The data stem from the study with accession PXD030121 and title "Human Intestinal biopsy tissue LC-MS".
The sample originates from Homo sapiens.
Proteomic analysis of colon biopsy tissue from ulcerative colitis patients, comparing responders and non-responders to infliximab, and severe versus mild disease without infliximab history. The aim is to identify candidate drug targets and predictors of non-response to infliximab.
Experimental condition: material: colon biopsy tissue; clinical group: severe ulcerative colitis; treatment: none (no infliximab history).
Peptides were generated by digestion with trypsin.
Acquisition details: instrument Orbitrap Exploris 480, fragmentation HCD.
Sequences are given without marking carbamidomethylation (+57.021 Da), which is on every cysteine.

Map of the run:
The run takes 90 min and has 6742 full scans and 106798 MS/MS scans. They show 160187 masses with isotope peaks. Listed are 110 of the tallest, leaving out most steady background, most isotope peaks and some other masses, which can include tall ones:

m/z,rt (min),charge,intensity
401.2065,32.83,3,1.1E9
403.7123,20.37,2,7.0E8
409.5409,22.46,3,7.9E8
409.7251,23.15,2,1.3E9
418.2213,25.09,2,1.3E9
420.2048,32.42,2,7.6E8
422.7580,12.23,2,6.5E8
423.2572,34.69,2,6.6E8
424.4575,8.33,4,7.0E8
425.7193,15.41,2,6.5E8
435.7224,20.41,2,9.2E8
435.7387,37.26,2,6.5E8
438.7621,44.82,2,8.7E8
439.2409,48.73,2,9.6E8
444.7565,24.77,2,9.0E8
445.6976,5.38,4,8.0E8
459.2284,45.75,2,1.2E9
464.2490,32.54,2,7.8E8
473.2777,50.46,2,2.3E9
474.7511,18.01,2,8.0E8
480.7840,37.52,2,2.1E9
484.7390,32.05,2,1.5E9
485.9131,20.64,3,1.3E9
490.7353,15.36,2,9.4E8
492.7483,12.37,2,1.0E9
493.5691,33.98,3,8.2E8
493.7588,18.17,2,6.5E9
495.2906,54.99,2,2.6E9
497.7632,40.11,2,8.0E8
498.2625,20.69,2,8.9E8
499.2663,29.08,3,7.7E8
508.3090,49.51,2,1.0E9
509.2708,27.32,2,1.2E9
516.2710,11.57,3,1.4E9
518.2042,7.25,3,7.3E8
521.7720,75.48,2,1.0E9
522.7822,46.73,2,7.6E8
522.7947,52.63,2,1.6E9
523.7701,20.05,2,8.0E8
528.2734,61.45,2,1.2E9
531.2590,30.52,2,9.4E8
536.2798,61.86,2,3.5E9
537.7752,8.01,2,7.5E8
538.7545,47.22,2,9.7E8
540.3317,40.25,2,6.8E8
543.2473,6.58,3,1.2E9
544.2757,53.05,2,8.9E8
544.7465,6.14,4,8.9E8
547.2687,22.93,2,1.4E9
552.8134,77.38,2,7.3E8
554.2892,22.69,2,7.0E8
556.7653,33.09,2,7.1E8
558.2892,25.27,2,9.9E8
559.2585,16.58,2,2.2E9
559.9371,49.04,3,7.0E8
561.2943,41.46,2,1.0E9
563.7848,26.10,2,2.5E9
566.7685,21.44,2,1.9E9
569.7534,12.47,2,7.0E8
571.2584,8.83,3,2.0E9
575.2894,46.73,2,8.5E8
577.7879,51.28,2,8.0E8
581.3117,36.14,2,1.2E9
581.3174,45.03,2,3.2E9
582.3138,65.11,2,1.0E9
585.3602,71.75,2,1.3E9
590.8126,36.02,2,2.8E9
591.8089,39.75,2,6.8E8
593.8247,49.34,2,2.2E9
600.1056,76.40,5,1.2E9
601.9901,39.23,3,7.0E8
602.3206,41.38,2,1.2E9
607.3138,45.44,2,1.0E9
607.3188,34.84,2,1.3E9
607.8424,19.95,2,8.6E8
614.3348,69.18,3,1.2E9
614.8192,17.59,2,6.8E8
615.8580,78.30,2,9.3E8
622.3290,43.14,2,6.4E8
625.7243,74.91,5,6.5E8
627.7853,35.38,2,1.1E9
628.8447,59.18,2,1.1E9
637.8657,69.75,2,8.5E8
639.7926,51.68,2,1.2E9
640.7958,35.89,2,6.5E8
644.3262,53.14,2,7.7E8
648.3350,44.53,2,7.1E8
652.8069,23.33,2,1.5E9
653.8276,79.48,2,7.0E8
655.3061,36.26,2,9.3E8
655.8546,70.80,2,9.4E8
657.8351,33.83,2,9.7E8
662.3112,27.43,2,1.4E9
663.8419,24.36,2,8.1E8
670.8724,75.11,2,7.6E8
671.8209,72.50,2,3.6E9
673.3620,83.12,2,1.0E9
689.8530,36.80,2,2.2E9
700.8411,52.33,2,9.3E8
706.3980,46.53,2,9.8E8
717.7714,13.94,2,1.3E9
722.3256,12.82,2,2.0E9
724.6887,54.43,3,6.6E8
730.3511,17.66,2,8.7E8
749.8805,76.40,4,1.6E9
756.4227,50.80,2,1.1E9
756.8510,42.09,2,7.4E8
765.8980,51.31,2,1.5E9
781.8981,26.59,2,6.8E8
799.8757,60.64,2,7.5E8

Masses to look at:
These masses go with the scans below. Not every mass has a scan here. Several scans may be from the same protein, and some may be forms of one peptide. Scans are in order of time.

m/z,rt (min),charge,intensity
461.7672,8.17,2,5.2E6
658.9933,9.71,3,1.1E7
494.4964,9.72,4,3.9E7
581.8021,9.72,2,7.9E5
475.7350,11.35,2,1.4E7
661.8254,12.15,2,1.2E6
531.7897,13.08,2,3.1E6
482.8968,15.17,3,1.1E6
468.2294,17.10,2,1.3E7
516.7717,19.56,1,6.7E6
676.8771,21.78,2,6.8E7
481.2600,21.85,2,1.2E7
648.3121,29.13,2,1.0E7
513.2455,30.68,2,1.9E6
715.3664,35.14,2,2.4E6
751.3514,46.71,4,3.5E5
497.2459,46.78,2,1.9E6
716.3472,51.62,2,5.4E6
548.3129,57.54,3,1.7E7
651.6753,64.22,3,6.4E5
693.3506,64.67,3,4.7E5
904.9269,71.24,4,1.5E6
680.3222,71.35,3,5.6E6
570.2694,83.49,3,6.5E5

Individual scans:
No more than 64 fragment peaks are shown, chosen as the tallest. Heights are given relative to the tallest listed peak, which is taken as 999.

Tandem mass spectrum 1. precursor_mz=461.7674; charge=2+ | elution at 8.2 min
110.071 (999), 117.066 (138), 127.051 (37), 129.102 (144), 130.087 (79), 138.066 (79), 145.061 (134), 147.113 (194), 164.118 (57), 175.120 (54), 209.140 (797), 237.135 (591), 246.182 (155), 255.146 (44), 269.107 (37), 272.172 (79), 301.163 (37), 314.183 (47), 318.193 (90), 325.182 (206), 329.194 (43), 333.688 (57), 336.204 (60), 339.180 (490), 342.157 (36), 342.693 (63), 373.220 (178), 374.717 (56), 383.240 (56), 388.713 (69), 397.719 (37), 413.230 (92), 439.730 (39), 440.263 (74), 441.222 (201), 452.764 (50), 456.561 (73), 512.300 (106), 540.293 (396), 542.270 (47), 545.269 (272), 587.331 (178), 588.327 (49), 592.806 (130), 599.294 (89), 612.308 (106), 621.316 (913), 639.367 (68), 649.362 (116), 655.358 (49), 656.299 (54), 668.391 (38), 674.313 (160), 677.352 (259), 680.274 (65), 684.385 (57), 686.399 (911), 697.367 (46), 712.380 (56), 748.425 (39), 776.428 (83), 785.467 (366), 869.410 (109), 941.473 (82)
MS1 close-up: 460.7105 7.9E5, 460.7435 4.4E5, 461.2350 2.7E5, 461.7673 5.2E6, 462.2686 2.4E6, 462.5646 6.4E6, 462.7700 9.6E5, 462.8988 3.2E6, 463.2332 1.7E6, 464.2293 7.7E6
Rank 1: HVVFGHVK
Confidence in the match: confident, 99%
Protein: Peptidyl-prolyl cis-trans isomerase F, mitochondrial (PPIF, P30405)
Peaks accounted for: 147.113 -> y1; 246.182 -> y2; 383.240 -> y3; 440.263 -> y4; 587.331 -> y5; 686.399 -> y6; 785.467 -> y7; 237.135 -> b2; 336.204 -> b3; 540.293 -> b5; 677.352 -> b6; 339.180 -> b6++; 776.428 -> b7; 388.713 -> b7++; 129.102 -> y1-H2O; 130.087 -> y1-NH3; 318.193 -> b3-H2O; 209.140 -> a2; 512.300 -> a5; 649.362 -> a6; 748.425 -> a7; 452.764 -> precursor-H2O++; 342.157 -> internal-FGH; 441.222 -> internal-VFGH; 110.071 -> imm(H)
Likely also present: GSGSRPGIEGDTPR [z=3] - 145.061 -> b2; 175.120 -> y1; 272.172 -> y2; 373.220 -> y3; 542.270 -> b6; 545.269 -> y5; 599.294 -> b7; 674.313 -> y6; 941.473 -> y9

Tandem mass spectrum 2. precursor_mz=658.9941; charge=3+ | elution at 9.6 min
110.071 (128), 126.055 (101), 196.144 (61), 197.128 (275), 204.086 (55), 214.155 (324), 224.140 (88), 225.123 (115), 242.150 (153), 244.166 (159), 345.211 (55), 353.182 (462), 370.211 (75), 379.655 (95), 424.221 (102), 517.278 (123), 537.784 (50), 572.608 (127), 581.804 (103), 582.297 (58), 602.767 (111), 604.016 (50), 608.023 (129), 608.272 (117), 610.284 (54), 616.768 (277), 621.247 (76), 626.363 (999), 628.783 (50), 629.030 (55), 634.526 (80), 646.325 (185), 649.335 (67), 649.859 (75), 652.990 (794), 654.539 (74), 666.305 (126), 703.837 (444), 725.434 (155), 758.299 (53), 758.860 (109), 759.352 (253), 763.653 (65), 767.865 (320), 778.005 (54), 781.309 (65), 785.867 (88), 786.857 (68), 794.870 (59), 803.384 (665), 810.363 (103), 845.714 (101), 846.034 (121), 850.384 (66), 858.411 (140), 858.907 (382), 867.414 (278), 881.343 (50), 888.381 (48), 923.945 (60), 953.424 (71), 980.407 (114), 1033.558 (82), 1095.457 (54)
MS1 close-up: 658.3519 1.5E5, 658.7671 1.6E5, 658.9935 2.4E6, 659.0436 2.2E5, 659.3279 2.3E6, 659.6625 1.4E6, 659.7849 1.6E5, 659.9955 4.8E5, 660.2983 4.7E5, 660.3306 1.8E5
Rank 1: QLQAQDEEGGGHVPERPK
Confidence in the match: confident, 99%
Protein: Lymphocyte-specific protein 1 (LSP1, P33241)
Peaks accounted for: 244.166 -> y2; 626.363 -> y5; 725.434 -> y6; 1033.558 -> y10; 517.278 -> y10++; 581.804 -> y11++; 646.325 -> y12++; 703.837 -> y13++; 767.865 -> y14++; 803.384 -> y15++; 867.414 -> y16++; 923.945 -> y17++; 242.150 -> b2; 370.211 -> b3; 758.860 -> y14-H2O++; 759.352 -> y14-NH3++; 794.870 -> y15-NH3++; 858.411 -> y16-H2O++; 858.907 -> y16-NH3++; 224.140 -> b2-H2O; 225.123 -> b2-NH3; 353.182 -> b3-NH3; 424.221 -> b4-NH3; 1095.457 -> b11-H2O; 616.768 -> b12-H2O++; 666.305 -> b13-H2O++; 214.155 -> a2; 652.990 -> precursor-H2O+++; 197.128 -> internal-VP; 110.071 -> imm(H)

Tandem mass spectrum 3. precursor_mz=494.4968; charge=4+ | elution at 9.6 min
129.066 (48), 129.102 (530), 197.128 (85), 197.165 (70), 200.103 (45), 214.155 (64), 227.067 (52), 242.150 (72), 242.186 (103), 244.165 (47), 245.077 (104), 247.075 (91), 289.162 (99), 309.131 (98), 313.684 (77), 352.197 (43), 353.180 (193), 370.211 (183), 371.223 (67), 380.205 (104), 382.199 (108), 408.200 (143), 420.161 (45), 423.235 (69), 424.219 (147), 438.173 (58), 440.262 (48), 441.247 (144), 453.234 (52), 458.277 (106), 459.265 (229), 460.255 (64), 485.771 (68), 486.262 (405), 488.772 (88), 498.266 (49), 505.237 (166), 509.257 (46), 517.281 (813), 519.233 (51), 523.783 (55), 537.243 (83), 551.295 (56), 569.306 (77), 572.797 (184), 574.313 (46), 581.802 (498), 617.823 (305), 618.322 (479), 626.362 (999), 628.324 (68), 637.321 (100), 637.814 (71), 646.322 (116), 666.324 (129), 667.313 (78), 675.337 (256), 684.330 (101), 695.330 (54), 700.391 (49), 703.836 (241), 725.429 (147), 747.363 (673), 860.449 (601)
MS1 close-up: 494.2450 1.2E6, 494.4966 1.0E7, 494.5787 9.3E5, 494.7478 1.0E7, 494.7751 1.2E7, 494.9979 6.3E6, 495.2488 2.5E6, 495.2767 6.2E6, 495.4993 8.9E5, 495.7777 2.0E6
Same neutral mass as scan 2, in a different charge state and at about the same time. Shared peaks include that scan's b3, y2, y5, y6, y10++, y11++, y12++ and y13++.
Rank 1: QLQAQDEEGGGHVPERPK
Confidence in the match: confident, 99%
Protein: Lymphocyte-specific protein 1 (LSP1, P33241)
Peaks accounted for: 244.165 -> y2; 626.362 -> y5; 313.684 -> y5++; 725.429 -> y6; 460.255 -> y8++; 488.772 -> y9++; 517.281 -> y10++; 581.802 -> y11++; 646.322 -> y12++; 703.836 -> y13++; 242.150 -> b2; 370.211 -> b3; 441.247 -> b4; 569.306 -> b5; 684.330 -> b6; 129.102 -> y1-H2O; 572.797 -> y11-H2O++; 637.321 -> y12-H2O++; 637.814 -> y12-NH3++; 695.330 -> y13-NH3++; 352.197 -> b3-H2O; 353.180 -> b3-NH3; 423.235 -> b4-H2O; 424.219 -> b4-NH3; 551.295 -> b5-H2O; 666.324 -> b6-H2O; 667.313 -> b6-NH3; 214.155 -> a2; 197.128 -> internal-VP; 200.103 -> internal-QA; 227.067 -> internal-DE-H2O; 245.077 -> internal-DE; 309.131 -> internal-GGGH

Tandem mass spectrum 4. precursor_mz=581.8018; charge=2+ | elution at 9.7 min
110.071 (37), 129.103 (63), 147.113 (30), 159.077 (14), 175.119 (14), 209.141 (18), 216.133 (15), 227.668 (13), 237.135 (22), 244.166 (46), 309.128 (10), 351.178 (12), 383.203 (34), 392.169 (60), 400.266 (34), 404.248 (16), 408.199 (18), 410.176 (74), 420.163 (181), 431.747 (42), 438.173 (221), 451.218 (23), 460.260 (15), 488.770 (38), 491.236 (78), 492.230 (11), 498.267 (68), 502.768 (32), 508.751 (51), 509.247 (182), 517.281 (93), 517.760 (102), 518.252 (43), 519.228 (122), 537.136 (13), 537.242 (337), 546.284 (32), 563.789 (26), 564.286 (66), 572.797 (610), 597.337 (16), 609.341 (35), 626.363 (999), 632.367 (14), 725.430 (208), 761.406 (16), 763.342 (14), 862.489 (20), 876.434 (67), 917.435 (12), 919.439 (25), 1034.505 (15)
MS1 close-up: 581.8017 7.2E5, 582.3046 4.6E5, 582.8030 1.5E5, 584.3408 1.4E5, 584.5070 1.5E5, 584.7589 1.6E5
Compared with scan 3, this peptide measures about 812.37 Da lighter. The two peak together, so the shorter may have broken off the longer in the ion source. Shared peaks include scan 3's y2, y5, y6, y8++, y9++ and y10++.
Rank 1: EGGGHVPERPK
Confidence in the match: confident, 99%
Protein: Lymphocyte-specific protein 1 (LSP1, P33241)
Peaks accounted for: 147.113 -> y1; 244.166 -> y2; 400.266 -> y3; 626.363 -> y5; 725.430 -> y6; 862.489 -> y7; 431.747 -> y7++; 460.260 -> y8++; 488.770 -> y9++; 517.281 -> y10++; 438.173 -> b5; 537.242 -> b6; 763.342 -> b8; 919.439 -> b9; 508.751 -> b10++; 129.103 -> y1-H2O; 609.341 -> y5-NH3; 420.163 -> b5-H2O; 519.228 -> b6-H2O; 451.218 -> b9-H2O++; 159.077 -> a2; 410.176 -> a5; 509.247 -> a6; 572.797 -> precursor-H2O++; 209.141 -> internal-HV-CO; 237.135 -> internal-HV; 309.128 -> internal-GGGH; 351.178 -> internal-GGHV; 383.203 -> internal-PER; 110.071 -> imm(H)

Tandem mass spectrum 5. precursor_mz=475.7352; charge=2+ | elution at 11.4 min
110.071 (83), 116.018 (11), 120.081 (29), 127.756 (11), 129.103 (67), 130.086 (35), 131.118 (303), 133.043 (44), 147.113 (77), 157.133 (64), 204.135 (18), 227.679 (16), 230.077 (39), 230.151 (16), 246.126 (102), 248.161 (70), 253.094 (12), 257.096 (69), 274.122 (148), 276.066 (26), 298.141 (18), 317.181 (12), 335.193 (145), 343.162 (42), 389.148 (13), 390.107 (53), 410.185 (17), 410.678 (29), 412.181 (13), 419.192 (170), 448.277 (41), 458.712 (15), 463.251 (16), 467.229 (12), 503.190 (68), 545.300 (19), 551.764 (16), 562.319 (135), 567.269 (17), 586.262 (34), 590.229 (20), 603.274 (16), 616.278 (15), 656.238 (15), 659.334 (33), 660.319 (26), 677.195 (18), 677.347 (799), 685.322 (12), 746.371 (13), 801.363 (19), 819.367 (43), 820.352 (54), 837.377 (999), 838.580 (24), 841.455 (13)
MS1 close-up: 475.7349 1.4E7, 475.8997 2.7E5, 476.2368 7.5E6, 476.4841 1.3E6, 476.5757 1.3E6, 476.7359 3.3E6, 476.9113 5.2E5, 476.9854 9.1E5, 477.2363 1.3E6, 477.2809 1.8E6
Rank 1: LCDNLSTK
Confidence in the match: confident, 99%
Protein: Vitamin D-binding protein (GC, P02774)
Peaks accounted for: 147.113 -> y1; 248.161 -> y2; 335.193 -> y3; 448.277 -> y4; 562.319 -> y5; 677.347 -> y6; 837.377 -> y7; 419.192 -> y7++; 274.122 -> b2; 389.148 -> b3; 503.190 -> b4; 616.278 -> b5; 129.103 -> y1-H2O; 130.086 -> y1-NH3; 230.151 -> y2-H2O; 317.181 -> y3-H2O; 659.334 -> y6-H2O; 660.319 -> y6-NH3; 819.367 -> y7-H2O; 820.352 -> y7-NH3; 410.185 -> y7-H2O++; 410.678 -> y7-NH3++; 246.126 -> a2; 230.077 -> internal-DN; 276.066 -> internal-CD; 343.162 -> internal-DNL; 390.107 -> internal-CDN; 133.043 -> imm(C(cam))

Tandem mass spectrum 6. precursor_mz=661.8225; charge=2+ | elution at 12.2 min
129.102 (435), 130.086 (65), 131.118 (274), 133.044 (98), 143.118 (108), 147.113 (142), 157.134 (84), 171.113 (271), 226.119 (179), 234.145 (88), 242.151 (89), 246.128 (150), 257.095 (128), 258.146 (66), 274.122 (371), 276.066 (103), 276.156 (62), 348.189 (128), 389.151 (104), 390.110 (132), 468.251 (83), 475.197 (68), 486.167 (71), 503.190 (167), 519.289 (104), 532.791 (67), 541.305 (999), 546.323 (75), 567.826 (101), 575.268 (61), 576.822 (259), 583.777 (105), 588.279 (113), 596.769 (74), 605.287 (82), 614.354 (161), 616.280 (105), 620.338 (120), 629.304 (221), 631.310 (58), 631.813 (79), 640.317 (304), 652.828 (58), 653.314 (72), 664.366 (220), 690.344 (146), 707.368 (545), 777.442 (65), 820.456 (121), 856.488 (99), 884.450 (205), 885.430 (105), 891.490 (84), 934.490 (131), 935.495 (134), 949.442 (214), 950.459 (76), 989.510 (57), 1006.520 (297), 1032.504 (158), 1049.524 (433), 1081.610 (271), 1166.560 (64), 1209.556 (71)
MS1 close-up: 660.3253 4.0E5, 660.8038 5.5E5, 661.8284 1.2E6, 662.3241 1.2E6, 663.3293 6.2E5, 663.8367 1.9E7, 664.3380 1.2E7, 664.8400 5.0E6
Against scan 5, the neutral mass is about 372.17 Da heavier. The peaks in common include scan 5's b2, b3, b4, b5 and y1. Moved by the same mass: scan 5's y2 to 620.338 (y5 here), y3 to 707.368 (y6 here), y4 to 820.456 (y7 here), y5 to 934.490 (y8 here), y6 to 1049.524 (y9 here).
Rank 1: LCDNLSTK[Carbamyl]NSK
Confidence in the match: fairly confident, 90%
Protein: Vitamin D-binding protein (GC, P02774)
Peaks accounted for: 147.113 -> y1; 234.145 -> y2; 348.189 -> y3; 519.289 -> y4; 620.338 -> y5; 707.368 -> y6; 820.456 -> y7; 934.490 -> y8; 1049.524 -> y9; 1209.556 -> y10; 605.287 -> y10++; 274.122 -> b2; 389.151 -> b3; 503.190 -> b4; 616.280 -> b5; 129.102 -> y1-H2O; 130.086 -> y1-NH3; 690.344 -> y6-NH3; 1032.504 -> y9-NH3; 596.769 -> y10-NH3++; 486.167 -> b4-NH3; 246.128 -> a2; 475.197 -> a4; 588.279 -> a5; 653.314 -> precursor-NH3++; 390.110 -> internal-CDN; 133.044 -> imm(C(cam)); 935.495 -> y8 isotope

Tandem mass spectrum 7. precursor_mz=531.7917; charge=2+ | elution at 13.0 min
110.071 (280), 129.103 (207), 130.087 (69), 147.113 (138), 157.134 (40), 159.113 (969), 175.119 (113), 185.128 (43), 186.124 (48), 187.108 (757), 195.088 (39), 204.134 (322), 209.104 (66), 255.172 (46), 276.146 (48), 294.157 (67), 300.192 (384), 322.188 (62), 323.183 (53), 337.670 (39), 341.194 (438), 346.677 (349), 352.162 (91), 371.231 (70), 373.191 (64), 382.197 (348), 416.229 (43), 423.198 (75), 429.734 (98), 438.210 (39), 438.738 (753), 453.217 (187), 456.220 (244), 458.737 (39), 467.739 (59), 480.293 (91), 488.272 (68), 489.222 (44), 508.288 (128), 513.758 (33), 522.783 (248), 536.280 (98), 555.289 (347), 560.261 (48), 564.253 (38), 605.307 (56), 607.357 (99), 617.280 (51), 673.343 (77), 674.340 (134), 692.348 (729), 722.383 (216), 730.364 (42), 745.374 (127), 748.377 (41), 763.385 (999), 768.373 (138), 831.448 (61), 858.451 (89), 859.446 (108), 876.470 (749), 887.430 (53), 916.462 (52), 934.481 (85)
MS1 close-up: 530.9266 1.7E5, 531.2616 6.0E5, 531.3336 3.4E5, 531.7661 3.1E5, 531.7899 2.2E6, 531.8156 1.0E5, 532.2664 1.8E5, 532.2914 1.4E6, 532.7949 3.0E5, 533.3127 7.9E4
Rank 1: VSLAVTDTEK
Confidence in the match: doubtful, 25%
Protein: Ankyrin repeat domain-containing protein 45 (ANKRD45, Q5TZF3), if the peptide is right
Peaks accounted for: 147.113 -> y1; 692.348 -> y6; 346.677 -> y6++; 763.385 -> y7; 382.197 -> y7++; 876.470 -> y8; 438.738 -> y8++; 187.108 -> b2; 300.192 -> b3; 371.231 -> b4; 916.462 -> b9; 129.103 -> y1-H2O; 130.087 -> y1-NH3; 674.340 -> y6-H2O; 337.670 -> y6-H2O++; 745.374 -> y7-H2O; 373.191 -> y7-H2O++; 858.451 -> y8-H2O; 859.446 -> y8-NH3; 429.734 -> y8-H2O++; 159.113 -> a2; 522.783 -> precursor-H2O++; 157.134 -> internal-LA-CO; 185.128 -> internal-LA

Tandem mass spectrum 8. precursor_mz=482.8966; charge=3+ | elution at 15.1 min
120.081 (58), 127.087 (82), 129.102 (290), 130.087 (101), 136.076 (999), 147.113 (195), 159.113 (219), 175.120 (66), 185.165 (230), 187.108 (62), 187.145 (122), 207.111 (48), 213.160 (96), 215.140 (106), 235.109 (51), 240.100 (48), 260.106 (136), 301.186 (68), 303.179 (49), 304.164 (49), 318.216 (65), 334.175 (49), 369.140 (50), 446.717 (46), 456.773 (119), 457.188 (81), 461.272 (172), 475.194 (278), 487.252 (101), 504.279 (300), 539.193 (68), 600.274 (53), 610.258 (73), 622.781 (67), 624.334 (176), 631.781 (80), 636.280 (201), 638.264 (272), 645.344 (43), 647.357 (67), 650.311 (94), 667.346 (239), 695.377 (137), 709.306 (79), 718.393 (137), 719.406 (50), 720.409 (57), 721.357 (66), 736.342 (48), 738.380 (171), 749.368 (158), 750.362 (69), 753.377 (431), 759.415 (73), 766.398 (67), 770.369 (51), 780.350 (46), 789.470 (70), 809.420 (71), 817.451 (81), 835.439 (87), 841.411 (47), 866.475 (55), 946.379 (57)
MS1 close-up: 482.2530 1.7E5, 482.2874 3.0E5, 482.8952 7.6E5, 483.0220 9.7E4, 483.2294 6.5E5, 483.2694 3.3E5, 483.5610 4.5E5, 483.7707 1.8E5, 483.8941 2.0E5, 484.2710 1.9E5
Rank 1: VCSQYAAYGEK[Carbamyl]K
Confidence in the match: fairly confident, 90%
Protein: Vitamin D-binding protein (GC, P02774)
Peaks accounted for: 147.113 -> y1; 318.216 -> y2; 504.279 -> y4; 667.346 -> y5; 334.175 -> y5++; 738.380 -> y6; 809.420 -> y7; 260.106 -> b2; 475.194 -> b4; 638.264 -> b5; 709.306 -> b6; 780.350 -> b7; 129.102 -> y1-H2O; 130.087 -> y1-NH3; 301.186 -> y2-NH3; 487.252 -> y4-NH3; 650.311 -> y5-NH3; 721.357 -> y6-NH3; 457.188 -> b4-H2O; 235.109 -> internal-YA; 539.193 -> internal-CSQY; 136.076 -> imm(Y)

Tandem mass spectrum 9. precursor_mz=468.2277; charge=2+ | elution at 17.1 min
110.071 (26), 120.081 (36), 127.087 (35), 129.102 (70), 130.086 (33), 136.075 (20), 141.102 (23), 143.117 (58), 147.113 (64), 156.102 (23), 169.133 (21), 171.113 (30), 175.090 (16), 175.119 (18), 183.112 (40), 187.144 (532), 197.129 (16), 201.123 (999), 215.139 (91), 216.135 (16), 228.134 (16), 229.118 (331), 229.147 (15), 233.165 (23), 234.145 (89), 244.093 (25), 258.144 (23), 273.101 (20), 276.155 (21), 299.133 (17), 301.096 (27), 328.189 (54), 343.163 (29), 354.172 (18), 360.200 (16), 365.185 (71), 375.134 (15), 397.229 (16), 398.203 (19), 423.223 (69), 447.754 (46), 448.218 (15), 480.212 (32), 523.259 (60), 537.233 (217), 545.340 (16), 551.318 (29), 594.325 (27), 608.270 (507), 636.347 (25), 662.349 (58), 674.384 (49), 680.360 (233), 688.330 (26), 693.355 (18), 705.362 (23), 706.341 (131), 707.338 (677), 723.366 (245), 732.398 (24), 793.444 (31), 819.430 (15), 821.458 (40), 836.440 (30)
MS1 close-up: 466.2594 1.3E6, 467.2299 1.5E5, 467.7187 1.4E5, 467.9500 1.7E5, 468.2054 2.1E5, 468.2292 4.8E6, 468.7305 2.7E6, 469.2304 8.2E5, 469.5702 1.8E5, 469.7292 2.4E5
Rank 1: DIVAGDMSK
Confidence in the match: confident, 99%
Protein: Lymphocyte-specific protein 1 (LSP1, P33241)
Peaks accounted for: 147.113 -> y1; 234.145 -> y2; 365.185 -> y3; 480.212 -> y4; 537.233 -> y5; 608.270 -> y6; 707.338 -> y7; 354.172 -> y7++; 229.118 -> b2; 328.189 -> b3; 129.102 -> y1-H2O; 130.086 -> y1-NH3; 216.135 -> y2-H2O; 201.123 -> a2; 143.117 -> internal-VA-CO; 171.113 -> internal-VA; 228.134 -> internal-VAG; 244.093 -> internal-AGD; 343.163 -> internal-VAGD; 375.134 -> internal-AGDM

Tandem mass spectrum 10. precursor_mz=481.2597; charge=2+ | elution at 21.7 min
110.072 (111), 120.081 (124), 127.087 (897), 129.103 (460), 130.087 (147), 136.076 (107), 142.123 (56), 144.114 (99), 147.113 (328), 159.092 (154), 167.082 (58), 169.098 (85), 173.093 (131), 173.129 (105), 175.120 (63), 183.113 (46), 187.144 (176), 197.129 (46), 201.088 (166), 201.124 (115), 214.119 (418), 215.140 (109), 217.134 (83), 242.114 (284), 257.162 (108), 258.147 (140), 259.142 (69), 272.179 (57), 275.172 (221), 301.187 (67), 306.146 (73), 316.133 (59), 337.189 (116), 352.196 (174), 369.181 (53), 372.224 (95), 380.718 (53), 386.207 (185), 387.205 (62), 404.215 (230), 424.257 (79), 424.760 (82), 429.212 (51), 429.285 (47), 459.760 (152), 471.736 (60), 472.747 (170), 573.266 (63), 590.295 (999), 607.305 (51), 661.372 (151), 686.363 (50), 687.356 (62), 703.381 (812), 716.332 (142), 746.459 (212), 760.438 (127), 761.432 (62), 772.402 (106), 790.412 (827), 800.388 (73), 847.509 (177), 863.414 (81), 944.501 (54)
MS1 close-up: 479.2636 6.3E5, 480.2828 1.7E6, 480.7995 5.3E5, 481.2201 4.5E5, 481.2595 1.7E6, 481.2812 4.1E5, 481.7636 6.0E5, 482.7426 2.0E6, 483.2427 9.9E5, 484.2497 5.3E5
Rank 1: K[Carbamyl]SLWEQK
Confidence in the match: tentative, 60%
Could also be: [Carbamyl]-KSLWEQK (doubtful, 30%)
The peaks do not settle the modification site.
Protein: Lymphocyte-specific protein 1 (LSP1, P33241)
Peaks accounted for under the best match: 147.113 -> y1; 275.172 -> y2; 404.215 -> y3; 590.295 -> y4; 703.381 -> y5; 352.196 -> y5++; 790.412 -> y6; 259.142 -> b2; 372.224 -> b3; 687.356 -> b5; 129.103 -> y1-H2O; 130.087 -> y1-NH3; 257.162 -> y2-H2O; 258.147 -> y2-NH3; 386.207 -> y3-H2O; 573.266 -> y4-NH3; 772.402 -> y6-H2O; 242.114 -> b2-NH3; 144.114 -> a1; 472.747 -> precursor-NH3++; 173.129 -> internal-SL-CO; 183.113 -> internal-SL-H2O; 201.124 -> internal-SL; 387.205 -> internal-SLW; 429.212 -> internal-LWE; 159.092 -> imm(W)

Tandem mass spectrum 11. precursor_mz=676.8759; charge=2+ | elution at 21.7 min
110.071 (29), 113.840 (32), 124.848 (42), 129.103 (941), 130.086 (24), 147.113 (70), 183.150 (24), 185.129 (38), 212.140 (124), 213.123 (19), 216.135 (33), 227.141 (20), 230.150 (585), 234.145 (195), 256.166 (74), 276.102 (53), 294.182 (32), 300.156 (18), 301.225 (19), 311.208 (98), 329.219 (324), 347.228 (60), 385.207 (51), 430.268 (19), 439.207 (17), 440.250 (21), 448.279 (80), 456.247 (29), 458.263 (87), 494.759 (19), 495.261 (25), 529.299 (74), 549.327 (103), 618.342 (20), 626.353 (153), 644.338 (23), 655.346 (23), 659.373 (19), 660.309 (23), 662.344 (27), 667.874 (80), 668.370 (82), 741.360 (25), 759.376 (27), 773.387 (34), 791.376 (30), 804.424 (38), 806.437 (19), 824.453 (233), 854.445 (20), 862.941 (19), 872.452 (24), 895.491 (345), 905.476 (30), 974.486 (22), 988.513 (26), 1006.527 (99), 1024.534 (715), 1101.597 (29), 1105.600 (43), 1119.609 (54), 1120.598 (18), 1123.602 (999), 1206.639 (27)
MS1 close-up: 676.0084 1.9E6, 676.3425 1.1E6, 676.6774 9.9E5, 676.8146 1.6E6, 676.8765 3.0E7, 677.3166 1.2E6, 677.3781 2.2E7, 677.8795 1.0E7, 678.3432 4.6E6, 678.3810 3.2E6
Rank 1: TKVEAFQTTISK
Confidence in the match: confident, 99%
Protein: Proteasome activator complex subunit 2 (PSME2, Q9UL46)
Peaks accounted for: 147.113 -> y1; 234.145 -> y2; 347.228 -> y3; 448.279 -> y4; 549.327 -> y5; 824.453 -> y7; 895.491 -> y8; 1024.534 -> y9; 1123.602 -> y10; 626.353 -> y11++; 230.150 -> b2; 329.219 -> b3; 458.263 -> b4; 529.299 -> b5; 804.424 -> b7; 905.476 -> b8; 1006.527 -> b9; 1119.609 -> b10; 1206.639 -> b11; 129.103 -> y1-H2O; 130.086 -> y1-NH3; 216.135 -> y2-H2O; 430.268 -> y4-H2O; 659.373 -> y6-H2O; 806.437 -> y7-H2O; 1105.600 -> y10-H2O; 212.140 -> b2-H2O; 213.123 -> b2-NH3; 311.208 -> b3-H2O; 440.250 -> b4-H2O; 988.513 -> b9-H2O; 494.759 -> b9-H2O++; 1101.597 -> b10-H2O; 301.225 -> a3; 667.874 -> precursor-H2O++; 668.370 -> precursor-NH3++; 300.156 -> internal-VEA

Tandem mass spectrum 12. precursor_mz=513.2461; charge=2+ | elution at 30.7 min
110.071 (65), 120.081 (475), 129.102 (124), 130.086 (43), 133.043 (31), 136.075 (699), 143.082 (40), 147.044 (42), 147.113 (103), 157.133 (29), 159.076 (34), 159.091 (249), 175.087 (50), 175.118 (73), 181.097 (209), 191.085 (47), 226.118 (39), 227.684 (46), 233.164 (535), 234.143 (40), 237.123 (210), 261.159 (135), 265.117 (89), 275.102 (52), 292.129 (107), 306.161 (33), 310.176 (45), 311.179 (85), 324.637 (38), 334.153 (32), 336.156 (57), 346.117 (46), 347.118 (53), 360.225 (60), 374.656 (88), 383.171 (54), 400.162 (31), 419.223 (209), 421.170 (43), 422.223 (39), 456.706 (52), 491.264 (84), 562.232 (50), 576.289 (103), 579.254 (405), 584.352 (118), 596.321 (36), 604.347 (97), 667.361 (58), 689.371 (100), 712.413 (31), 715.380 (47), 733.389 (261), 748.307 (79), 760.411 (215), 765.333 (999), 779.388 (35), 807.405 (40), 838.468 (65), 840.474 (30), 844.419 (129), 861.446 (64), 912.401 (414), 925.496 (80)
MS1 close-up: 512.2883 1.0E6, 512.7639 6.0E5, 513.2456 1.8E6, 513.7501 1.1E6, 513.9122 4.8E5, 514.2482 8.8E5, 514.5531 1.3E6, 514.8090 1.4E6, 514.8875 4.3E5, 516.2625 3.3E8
Rank 1: IFWCGQSK
Confidence in the match: confident, 99%
Protein: Polyunsaturated fatty acid lipoxygenase ALOX15 (ALOX15, P16050)
Peaks accounted for: 147.113 -> y1; 234.143 -> y2; 419.223 -> y4; 579.254 -> y5; 765.333 -> y6; 383.171 -> y6++; 912.401 -> y7; 456.706 -> y7++; 261.159 -> b2; 129.102 -> y1-H2O; 130.086 -> y1-NH3; 562.232 -> y5-NH3; 748.307 -> y6-NH3; 374.656 -> y6-NH3++; 233.164 -> a2; 306.161 -> internal-FW-CO; 334.153 -> internal-FW; 346.117 -> internal-CGQ; 347.118 -> internal-WC; 120.081 -> imm(F); 133.043 -> imm(C(cam)); 159.091 -> imm(W)

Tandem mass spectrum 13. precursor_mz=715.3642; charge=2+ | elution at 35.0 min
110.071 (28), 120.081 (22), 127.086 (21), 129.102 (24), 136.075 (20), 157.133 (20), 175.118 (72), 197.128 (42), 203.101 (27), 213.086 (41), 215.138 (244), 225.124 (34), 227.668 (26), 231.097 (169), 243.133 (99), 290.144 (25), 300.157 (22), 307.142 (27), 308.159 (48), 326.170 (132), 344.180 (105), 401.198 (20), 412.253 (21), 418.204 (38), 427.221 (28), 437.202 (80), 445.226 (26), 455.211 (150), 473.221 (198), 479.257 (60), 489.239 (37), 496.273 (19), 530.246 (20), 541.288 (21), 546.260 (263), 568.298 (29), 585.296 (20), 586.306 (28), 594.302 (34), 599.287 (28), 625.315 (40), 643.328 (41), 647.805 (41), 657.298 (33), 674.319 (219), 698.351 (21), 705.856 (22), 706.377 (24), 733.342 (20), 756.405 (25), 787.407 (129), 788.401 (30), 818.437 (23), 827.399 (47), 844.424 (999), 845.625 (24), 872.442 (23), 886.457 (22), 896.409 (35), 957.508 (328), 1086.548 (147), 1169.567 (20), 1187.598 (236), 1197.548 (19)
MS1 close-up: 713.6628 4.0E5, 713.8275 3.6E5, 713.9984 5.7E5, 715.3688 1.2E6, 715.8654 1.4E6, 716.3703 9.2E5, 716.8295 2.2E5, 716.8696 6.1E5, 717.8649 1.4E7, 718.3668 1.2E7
Rank 1: EITEIGLQGAQDR
Confidence in the match: confident, 99%
Protein: Polyunsaturated fatty acid lipoxygenase ALOX15 (ALOX15, P16050)
Peaks accounted for: 175.118 -> y1; 290.144 -> y2; 418.204 -> y3; 489.239 -> y4; 546.260 -> y5; 674.319 -> y6; 787.407 -> y7; 844.424 -> y8; 957.508 -> y9; 479.257 -> y9++; 1086.548 -> y10; 1187.598 -> y11; 594.302 -> y11++; 243.133 -> b2; 344.180 -> b3; 473.221 -> b4; 586.306 -> b5; 643.328 -> b6; 756.405 -> b7; 657.298 -> y6-NH3; 827.399 -> y8-NH3; 585.296 -> y11-H2O++; 225.124 -> b2-H2O; 326.170 -> b3-H2O; 455.211 -> b4-H2O; 568.298 -> b5-H2O; 625.315 -> b6-H2O; 215.138 -> a2; 445.226 -> a4; 203.101 -> internal-TE-CO; 213.086 -> internal-TE-H2O; 231.097 -> internal-TE; 401.198 -> internal-TEIG; 412.253 -> internal-IGLQ

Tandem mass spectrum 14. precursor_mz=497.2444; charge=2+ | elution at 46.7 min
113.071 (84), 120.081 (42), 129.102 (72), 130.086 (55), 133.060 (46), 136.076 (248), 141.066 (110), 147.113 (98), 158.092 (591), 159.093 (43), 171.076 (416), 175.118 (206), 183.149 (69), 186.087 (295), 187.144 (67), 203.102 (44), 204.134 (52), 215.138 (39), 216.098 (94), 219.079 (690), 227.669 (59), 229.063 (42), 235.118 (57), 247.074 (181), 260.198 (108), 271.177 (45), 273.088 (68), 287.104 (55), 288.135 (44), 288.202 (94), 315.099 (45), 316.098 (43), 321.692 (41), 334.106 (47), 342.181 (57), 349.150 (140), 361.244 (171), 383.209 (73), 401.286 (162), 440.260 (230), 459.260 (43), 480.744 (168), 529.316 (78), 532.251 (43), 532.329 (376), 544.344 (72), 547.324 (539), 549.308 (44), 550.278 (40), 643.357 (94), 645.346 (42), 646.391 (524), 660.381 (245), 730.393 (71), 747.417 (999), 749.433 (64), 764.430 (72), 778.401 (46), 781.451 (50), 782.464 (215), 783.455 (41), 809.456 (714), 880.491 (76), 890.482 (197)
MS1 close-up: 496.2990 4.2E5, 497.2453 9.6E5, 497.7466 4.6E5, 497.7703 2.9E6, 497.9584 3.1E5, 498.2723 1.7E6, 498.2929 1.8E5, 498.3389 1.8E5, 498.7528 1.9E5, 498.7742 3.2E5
Rank 1: DMSQMILR
Confidence in the match: confident, 99%
Protein: Protein-arginine deiminase type-2 (PADI2, Q9Y2J8)
Peaks accounted for: 175.118 -> y1; 288.202 -> y2; 401.286 -> y3; 532.329 -> y4; 660.381 -> y5; 747.417 -> y6; 247.074 -> b2; 334.106 -> b3; 158.092 -> y1-NH3; 271.177 -> y2-NH3; 643.357 -> y5-NH3; 730.393 -> y6-NH3; 229.063 -> b2-H2O; 316.098 -> b3-H2O; 219.079 -> a2
Likely also present: NAYVWTLK [z=2] - 147.113 -> y1; 186.087 -> b2; 260.198 -> y2; 349.150 -> b3; 361.244 -> y3; 547.324 -> y4; 646.391 -> y5; 809.456 -> y6; 880.491 -> y7

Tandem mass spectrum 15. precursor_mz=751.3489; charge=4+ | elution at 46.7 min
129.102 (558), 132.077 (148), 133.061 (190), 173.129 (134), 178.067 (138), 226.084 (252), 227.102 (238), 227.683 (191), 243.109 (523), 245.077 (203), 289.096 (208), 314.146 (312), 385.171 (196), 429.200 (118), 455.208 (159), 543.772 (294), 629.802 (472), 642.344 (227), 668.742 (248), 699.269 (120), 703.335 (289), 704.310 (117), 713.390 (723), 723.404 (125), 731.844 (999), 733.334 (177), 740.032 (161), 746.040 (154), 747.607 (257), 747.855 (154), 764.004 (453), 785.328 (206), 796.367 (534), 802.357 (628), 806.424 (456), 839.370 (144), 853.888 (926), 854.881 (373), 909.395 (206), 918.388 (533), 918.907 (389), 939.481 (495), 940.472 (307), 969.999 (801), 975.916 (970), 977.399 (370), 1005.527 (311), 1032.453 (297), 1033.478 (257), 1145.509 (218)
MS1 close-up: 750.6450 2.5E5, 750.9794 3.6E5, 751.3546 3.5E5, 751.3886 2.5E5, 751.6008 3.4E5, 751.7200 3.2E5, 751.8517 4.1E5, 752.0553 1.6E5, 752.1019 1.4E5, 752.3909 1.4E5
Rank 1: SLKPSEAPELDEDEGFGDWSQRPEQR
Confidence in the match: fairly confident, 90%
Protein: Lymphocyte-specific protein 1 (LSP1, P33241)
Peaks accounted for: 543.772 -> y8++; 629.802 -> y10++; 703.335 -> y11++; 731.844 -> y12++; 796.367 -> y13++; 853.888 -> y14++; 918.388 -> y15++; 975.916 -> y16++; 1032.453 -> y17++; 1145.509 -> y19++; 764.004 -> y19+++; 642.344 -> b6; 713.390 -> b7; 939.481 -> b9; 909.395 -> y15-H2O++; 173.129 -> a2; 227.102 -> internal-PE; 245.077 -> internal-DE; 385.171 -> internal-PSEA

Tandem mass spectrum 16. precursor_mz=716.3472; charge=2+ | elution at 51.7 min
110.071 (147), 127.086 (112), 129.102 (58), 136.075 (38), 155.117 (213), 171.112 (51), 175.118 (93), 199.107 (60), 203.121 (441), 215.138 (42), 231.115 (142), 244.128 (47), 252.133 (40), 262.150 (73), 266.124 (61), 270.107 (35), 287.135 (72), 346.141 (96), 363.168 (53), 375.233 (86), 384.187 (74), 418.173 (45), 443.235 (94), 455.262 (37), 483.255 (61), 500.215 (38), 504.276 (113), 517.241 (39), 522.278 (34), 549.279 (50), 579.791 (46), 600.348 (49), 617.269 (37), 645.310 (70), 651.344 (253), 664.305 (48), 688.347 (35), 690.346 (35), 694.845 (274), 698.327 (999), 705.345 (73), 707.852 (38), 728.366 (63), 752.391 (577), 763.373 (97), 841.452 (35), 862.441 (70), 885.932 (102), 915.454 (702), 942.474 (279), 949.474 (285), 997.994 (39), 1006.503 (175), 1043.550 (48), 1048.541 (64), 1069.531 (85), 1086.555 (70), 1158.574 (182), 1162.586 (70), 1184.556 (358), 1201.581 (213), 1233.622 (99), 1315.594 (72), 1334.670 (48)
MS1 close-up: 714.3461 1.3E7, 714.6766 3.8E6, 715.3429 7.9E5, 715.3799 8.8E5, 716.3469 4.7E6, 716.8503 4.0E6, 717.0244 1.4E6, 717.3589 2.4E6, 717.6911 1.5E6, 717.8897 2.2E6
Rank 1: VMDK[Carbamyl]YTFELSR
Confidence in the match: fairly confident, 90%
Protein: Vitamin D-binding protein (GC, P02774)
Peaks accounted for: 175.118 -> y1; 262.150 -> y2; 375.233 -> y3; 504.276 -> y4; 651.344 -> y5; 752.391 -> y6; 915.454 -> y7; 1086.555 -> y8; 1201.581 -> y9; 231.115 -> b2; 346.141 -> b3; 517.241 -> b4; 1069.531 -> y8-NH3; 1184.556 -> y9-NH3; 1315.594 -> y10-NH3; 500.215 -> b4-NH3; 203.121 -> a2; 287.135 -> internal-DK[Carbamyl]; 418.173 -> internal-MDK[Carbamyl]; 136.075 -> imm(Y)

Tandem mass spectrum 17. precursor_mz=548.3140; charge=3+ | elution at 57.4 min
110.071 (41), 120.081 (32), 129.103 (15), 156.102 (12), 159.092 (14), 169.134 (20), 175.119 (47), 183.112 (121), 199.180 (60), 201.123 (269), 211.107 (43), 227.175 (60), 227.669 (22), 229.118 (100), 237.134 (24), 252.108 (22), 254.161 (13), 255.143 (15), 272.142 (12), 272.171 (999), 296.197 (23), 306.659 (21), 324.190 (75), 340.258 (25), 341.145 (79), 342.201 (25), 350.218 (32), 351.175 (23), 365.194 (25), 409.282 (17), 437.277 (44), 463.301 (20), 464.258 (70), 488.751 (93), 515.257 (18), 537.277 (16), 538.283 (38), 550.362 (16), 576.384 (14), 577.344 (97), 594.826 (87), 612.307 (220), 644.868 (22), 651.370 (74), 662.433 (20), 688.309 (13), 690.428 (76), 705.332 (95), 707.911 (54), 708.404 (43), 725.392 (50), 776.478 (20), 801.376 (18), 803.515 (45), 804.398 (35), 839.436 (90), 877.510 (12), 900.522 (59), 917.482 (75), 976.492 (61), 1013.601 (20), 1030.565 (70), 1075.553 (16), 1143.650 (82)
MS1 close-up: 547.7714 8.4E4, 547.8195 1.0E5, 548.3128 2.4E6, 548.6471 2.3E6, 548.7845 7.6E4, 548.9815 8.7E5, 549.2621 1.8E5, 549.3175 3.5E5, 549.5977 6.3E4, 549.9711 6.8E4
Rank 1: EVLLLVHNLPQDPR
Confidence in the match: confident, 99%
Protein: Cell adhesion molecule CEACAM8 (CEACAM8, P31997)
Peaks accounted for: 175.119 -> y1; 272.171 -> y2; 515.257 -> y4; 612.307 -> y5; 306.659 -> y5++; 725.392 -> y6; 839.436 -> y7; 976.492 -> y8; 488.751 -> y8++; 1075.553 -> y9; 538.283 -> y9++; 594.826 -> y10++; 651.370 -> y11++; 707.911 -> y12++; 229.118 -> b2; 342.201 -> b3; 254.161 -> y2-H2O; 255.143 -> y2-NH3; 211.107 -> b2-H2O; 324.190 -> b3-H2O; 437.277 -> b4-H2O; 550.362 -> b5-H2O; 900.522 -> b8-H2O; 1013.601 -> b9-H2O; 201.123 -> a2; 199.180 -> internal-LL-CO; 227.175 -> internal-LL; 237.134 -> internal-VH; 252.108 -> internal-HN; 340.258 -> internal-LLL; 341.145 -> internal-PQD; 350.218 -> internal-LVH; 351.175 -> internal-VHN; 365.194 -> internal-HNL; 463.301 -> internal-LLVH; 464.258 -> internal-LVHN; 110.071 -> imm(H)

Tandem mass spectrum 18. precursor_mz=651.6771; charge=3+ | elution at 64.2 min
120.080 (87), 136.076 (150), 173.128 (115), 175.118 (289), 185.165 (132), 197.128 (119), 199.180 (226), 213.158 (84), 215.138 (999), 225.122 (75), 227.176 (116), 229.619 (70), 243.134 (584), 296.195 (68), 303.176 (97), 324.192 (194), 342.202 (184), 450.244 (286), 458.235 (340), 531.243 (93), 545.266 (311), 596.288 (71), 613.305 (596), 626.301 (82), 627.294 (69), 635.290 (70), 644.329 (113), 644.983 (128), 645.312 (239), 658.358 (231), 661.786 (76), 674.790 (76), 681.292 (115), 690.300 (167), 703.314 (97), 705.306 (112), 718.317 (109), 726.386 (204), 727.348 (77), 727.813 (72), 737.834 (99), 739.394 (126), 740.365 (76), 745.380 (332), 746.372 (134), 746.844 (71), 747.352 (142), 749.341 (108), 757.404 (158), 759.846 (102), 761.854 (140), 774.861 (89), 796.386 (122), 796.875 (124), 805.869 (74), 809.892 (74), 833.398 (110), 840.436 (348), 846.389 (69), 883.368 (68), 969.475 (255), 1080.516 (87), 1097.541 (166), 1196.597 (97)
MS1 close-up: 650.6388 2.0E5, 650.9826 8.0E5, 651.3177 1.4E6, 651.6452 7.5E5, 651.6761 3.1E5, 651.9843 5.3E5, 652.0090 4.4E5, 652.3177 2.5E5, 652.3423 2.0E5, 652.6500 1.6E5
Rank 1: ILSNESLVQENLYFQR
Confidence in the match: confident, 99%
Protein: Protein-arginine deiminase type-2 (PADI2, Q9Y2J8)
Peaks accounted for: 175.118 -> y1; 303.176 -> y2; 450.244 -> y3; 613.305 -> y4; 726.386 -> y5; 840.436 -> y6; 969.475 -> y7; 1097.541 -> y8; 1196.597 -> y9; 227.176 -> b2; 644.329 -> b6; 757.404 -> b7; 596.288 -> y4-NH3; 1080.516 -> y8-NH3; 296.195 -> b3-H2O; 627.294 -> b6-NH3; 739.394 -> b7-H2O; 199.180 -> a2; 120.080 -> imm(F); 136.076 -> imm(Y)

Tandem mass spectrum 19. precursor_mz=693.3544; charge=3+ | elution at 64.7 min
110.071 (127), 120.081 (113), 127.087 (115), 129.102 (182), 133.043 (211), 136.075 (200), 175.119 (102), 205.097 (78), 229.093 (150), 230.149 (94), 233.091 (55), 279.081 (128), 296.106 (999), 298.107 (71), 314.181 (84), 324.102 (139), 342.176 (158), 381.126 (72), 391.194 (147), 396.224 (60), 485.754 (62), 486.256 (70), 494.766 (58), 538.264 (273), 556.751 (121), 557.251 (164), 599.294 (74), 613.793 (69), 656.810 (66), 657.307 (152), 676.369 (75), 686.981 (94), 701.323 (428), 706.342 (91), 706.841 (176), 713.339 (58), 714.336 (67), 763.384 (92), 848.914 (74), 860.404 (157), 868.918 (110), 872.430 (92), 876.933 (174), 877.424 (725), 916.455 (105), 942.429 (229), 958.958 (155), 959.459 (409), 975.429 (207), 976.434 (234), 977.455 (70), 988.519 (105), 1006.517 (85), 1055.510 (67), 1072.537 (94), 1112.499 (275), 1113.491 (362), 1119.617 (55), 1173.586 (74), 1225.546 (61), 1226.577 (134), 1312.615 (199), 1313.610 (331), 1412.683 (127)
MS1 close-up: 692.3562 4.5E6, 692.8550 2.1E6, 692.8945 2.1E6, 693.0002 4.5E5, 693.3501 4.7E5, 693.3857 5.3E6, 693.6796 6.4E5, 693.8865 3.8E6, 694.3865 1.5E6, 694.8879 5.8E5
Relative to scan 11, this peptide measures about 725.30 Da heavier. Recurring here: scan 11's b2, b9 and b10. Shifted by that mass: that scan's y1 to 872.430 (y6 here), y2 to 959.459 (y7 here), y3 to 1072.537 (y8 here), y4 to 1173.586 (y9 here).
Rank 1: TKVEAFQTTISK[Carbamyl]YFSER
Confidence in the match: fairly confident, 90%
Protein: Proteasome activator complex subunit 2 (PSME2, Q9UL46)
Peaks accounted for: 175.119 -> y1; 391.194 -> y3; 538.264 -> y4; 701.323 -> y5; 872.430 -> y6; 959.459 -> y7; 1072.537 -> y8; 1173.586 -> y9; 230.149 -> b2; 676.369 -> b6; 1006.517 -> b9; 1119.617 -> b10; 942.429 -> y7-NH3; 1055.510 -> y8-NH3; 916.455 -> y15-NH3++; 988.519 -> b9-H2O; 494.766 -> b9-H2O++; 120.081 -> imm(F); 136.075 -> imm(Y)

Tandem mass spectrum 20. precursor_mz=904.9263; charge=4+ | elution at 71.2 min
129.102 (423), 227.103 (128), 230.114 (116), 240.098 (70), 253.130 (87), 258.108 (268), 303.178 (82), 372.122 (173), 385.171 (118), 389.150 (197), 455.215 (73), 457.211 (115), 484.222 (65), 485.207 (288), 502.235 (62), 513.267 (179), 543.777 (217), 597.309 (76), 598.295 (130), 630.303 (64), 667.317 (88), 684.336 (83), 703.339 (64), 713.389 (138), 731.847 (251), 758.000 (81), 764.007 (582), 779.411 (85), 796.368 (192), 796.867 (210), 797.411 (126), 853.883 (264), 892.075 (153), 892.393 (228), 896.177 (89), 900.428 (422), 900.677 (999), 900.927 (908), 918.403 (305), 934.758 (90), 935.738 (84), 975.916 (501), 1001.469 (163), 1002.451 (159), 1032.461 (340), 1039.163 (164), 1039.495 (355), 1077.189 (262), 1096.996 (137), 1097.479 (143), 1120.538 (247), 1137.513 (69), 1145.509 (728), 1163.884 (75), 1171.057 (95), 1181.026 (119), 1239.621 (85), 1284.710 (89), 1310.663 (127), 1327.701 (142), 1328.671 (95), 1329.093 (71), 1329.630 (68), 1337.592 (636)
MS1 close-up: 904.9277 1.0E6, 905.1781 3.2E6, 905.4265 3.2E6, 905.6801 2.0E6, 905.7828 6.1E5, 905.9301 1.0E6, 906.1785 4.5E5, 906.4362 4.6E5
Compared with scan 15, this peptide measures about 614.31 Da heavier. Recurring here: that scan's y12++, y13++, y14++, y15++, y16++, y17++, y19++ and y19+++. Shifted by that mass: scan 15's b7 to 1327.701 (b12 here).
Rank 1: QEMLLSLKPSEAPELDEDEGFGDWSQRPEQR
Confidence in the match: confident, 99%
Protein: Lymphocyte-specific protein 1 (LSP1, P33241)
Peaks accounted for: 303.178 -> y2; 543.777 -> y8++; 703.339 -> y11++; 731.847 -> y12++; 796.368 -> y13++; 853.883 -> y14++; 918.403 -> y15++; 975.916 -> y16++; 1032.461 -> y17++; 1145.509 -> y19++; 764.007 -> y19+++; 1181.026 -> y20++; 1337.592 -> y23++; 934.758 -> y24+++; 1001.469 -> y26+++; 1039.163 -> y27+++; 1120.538 -> y29+++; 258.108 -> b2; 389.150 -> b3; 502.235 -> b4; 1327.701 -> b12; 240.098 -> b2-H2O; 372.122 -> b3-NH3; 484.222 -> b4-H2O; 485.207 -> b4-NH3; 597.309 -> b5-H2O; 598.295 -> b5-NH3; 684.336 -> b6-H2O; 1239.621 -> b11-NH3; 1310.663 -> b12-NH3; 1171.057 -> b21-H2O++; 230.114 -> a2; 900.428 -> precursor-H2O++++; 900.677 -> precursor-NH3++++; 227.103 -> internal-PE; 385.171 -> internal-PSEA; 455.215 -> internal-PELD; 796.867 -> y13++ isotope; 900.927 -> precursor-NH3++++ isotope; 1039.495 -> y27+++ isotope

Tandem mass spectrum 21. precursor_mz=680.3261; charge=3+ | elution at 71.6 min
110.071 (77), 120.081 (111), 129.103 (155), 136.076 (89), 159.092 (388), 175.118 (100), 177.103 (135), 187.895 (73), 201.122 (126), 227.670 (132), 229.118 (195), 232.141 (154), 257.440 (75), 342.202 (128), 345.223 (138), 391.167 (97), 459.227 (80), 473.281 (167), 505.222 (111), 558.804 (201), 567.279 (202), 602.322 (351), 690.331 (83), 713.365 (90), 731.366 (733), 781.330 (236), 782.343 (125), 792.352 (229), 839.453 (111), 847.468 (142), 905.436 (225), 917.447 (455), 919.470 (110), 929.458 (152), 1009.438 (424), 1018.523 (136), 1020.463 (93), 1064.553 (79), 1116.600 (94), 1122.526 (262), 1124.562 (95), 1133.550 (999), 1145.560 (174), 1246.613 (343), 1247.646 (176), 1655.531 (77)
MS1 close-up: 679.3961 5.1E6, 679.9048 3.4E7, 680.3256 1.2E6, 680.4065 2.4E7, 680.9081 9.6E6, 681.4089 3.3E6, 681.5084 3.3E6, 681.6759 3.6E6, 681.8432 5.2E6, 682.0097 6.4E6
Rank 1: LHCPSDALDLWEEQLGR
Confidence in the match: confident, 99%
Protein: PH and SEC7 domain-containing protein 4 (PSD4, Q8NDX1)
Peaks accounted for: 175.118 -> y1; 232.141 -> y2; 345.223 -> y3; 473.281 -> y4; 602.322 -> y5; 731.366 -> y6; 917.447 -> y7; 459.227 -> y7++; 1145.560 -> y9; 781.330 -> b7; 391.167 -> b7++; 1009.438 -> b9; 505.222 -> b9++; 1122.526 -> b10; 713.365 -> y6-H2O; 201.122 -> internal-LD-CO; 229.118 -> internal-LD; 342.202 -> internal-LDL; 110.071 -> imm(H); 159.092 -> imm(W)

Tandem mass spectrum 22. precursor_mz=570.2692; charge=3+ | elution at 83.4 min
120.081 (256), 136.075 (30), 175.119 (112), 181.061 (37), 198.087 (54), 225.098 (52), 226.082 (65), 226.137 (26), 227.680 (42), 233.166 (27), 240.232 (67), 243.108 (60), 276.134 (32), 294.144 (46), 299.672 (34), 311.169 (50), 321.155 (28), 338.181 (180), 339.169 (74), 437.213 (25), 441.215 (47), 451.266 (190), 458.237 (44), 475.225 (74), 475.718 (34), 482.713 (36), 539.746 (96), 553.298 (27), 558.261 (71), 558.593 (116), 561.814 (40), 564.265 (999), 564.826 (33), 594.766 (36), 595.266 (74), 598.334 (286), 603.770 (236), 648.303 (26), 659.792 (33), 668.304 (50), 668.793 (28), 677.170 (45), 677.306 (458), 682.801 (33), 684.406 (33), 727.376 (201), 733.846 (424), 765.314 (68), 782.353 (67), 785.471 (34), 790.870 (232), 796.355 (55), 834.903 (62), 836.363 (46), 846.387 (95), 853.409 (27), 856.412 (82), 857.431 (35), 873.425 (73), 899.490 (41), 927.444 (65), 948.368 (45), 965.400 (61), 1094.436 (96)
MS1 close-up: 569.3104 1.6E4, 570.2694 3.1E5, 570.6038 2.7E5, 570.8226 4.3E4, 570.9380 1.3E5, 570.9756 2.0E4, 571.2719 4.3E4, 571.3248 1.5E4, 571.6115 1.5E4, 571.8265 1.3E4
Rank 1: QNLFQEAEEFLYR with a sodium ion in place of a proton (+21.982 Da); the site is not settled
Confidence in the match: fairly confident, 90%
Protein: Proteasome activator complex subunit 2 (PSME2, Q9UL46)
Peaks accounted for: 175.119 -> y1; 338.181 -> y2; 451.266 -> y3; 226.137 -> y3++; 598.334 -> y4; 299.672 -> y4++; 727.376 -> y5; 856.412 -> y6; 927.444 -> y7; 539.746 -> y8++; 603.770 -> y9++; 677.306 -> y10++; 733.846 -> y11++; 790.870 -> y12++; 243.108 -> b2; 782.353 -> b6; 321.155 -> y2-NH3; 594.766 -> y9-H2O++; 595.266 -> y9-NH3++; 668.304 -> y10-H2O++; 668.793 -> y10-NH3++; 225.098 -> b2-H2O; 226.082 -> b2-NH3; 339.169 -> b3-NH3; 765.314 -> b6-NH3; 836.363 -> b7-NH3; 965.400 -> b8-NH3; 1094.436 -> b9-NH3; 564.265 -> precursor-H2O+++; 276.134 -> internal-FQ; 120.081 -> imm(F); 136.075 -> imm(Y)

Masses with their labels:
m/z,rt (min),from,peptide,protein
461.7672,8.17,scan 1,HVVFGHVK,PPIF
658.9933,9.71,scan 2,QLQAQDEEGGGHVPERPK,LSP1
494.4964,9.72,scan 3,QLQAQDEEGGGHVPERPK,LSP1
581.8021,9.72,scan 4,EGGGHVPERPK,LSP1
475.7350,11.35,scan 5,LCDNLSTK,GC
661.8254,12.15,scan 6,LCDNLSTK[Carbamyl]NSK,GC
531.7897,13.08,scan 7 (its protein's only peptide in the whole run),VSLAVTDTEK (only a guess),"ANKRD45, if the peptide is right (rests on one peptide)"
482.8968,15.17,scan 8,VCSQYAAYGEK[Carbamyl]K,GC
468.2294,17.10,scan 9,DIVAGDMSK,LSP1
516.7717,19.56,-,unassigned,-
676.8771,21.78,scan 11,TKVEAFQTTISK,PSME2
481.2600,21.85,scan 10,K[Carbamyl]SLWEQK (site uncertain),LSP1
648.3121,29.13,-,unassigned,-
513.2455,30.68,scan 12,IFWCGQSK,ALOX15
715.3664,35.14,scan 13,EITEIGLQGAQDR,ALOX15
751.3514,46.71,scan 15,SLKPSEAPELDEDEGFGDWSQRPEQR,LSP1
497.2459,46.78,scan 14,DMSQMILR,PADI2
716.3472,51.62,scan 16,VMDK[Carbamyl]YTFELSR,GC
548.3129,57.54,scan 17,EVLLLVHNLPQDPR,CEACAM8
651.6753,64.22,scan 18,ILSNESLVQENLYFQR,PADI2
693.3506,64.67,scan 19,TKVEAFQTTISK[Carbamyl]YFSER,PSME2
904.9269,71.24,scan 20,QEMLLSLKPSEAPELDEDEGFGDWSQRPEQR,LSP1
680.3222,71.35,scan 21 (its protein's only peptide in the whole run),LHCPSDALDLWEEQLGR,PSD4 (rests on one peptide)
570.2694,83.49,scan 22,QNLFQEAEEFLYR + a sodium ion in place of a proton (+21.982 Da) (site open),PSME2

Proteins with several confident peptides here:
- Scans 2, 3, 4, 9, 10, 15 and 20: 6 peptides of Lymphocyte-specific protein 1 (LSP1, P33241). These scans cover residues 43-91 and 285-300 of its 339 residues.
- Scans 5, 6, 8 and 16: 4 peptides of Vitamin D-binding protein (GC, P02774). These scans cover residues 219-230, 285-295 and 342-352 of its 474 residues.
- Scans 11, 19 and 22: 3 peptides of Proteasome activator complex subunit 2 (PSME2, Q9UL46). These scans cover residues 22-34 and 155-171 of its 239 residues.
- Scans 12 and 13: 2 peptides of Polyunsaturated fatty acid lipoxygenase ALOX15 (ALOX15, P16050). These scans cover residues 206-213 and 501-513 of its 662 residues.
- Scans 14 and 18: 2 peptides of Protein-arginine deiminase type-2 (PADI2, Q9Y2J8). These scans cover residues 180-187 and 531-546 of its 665 residues.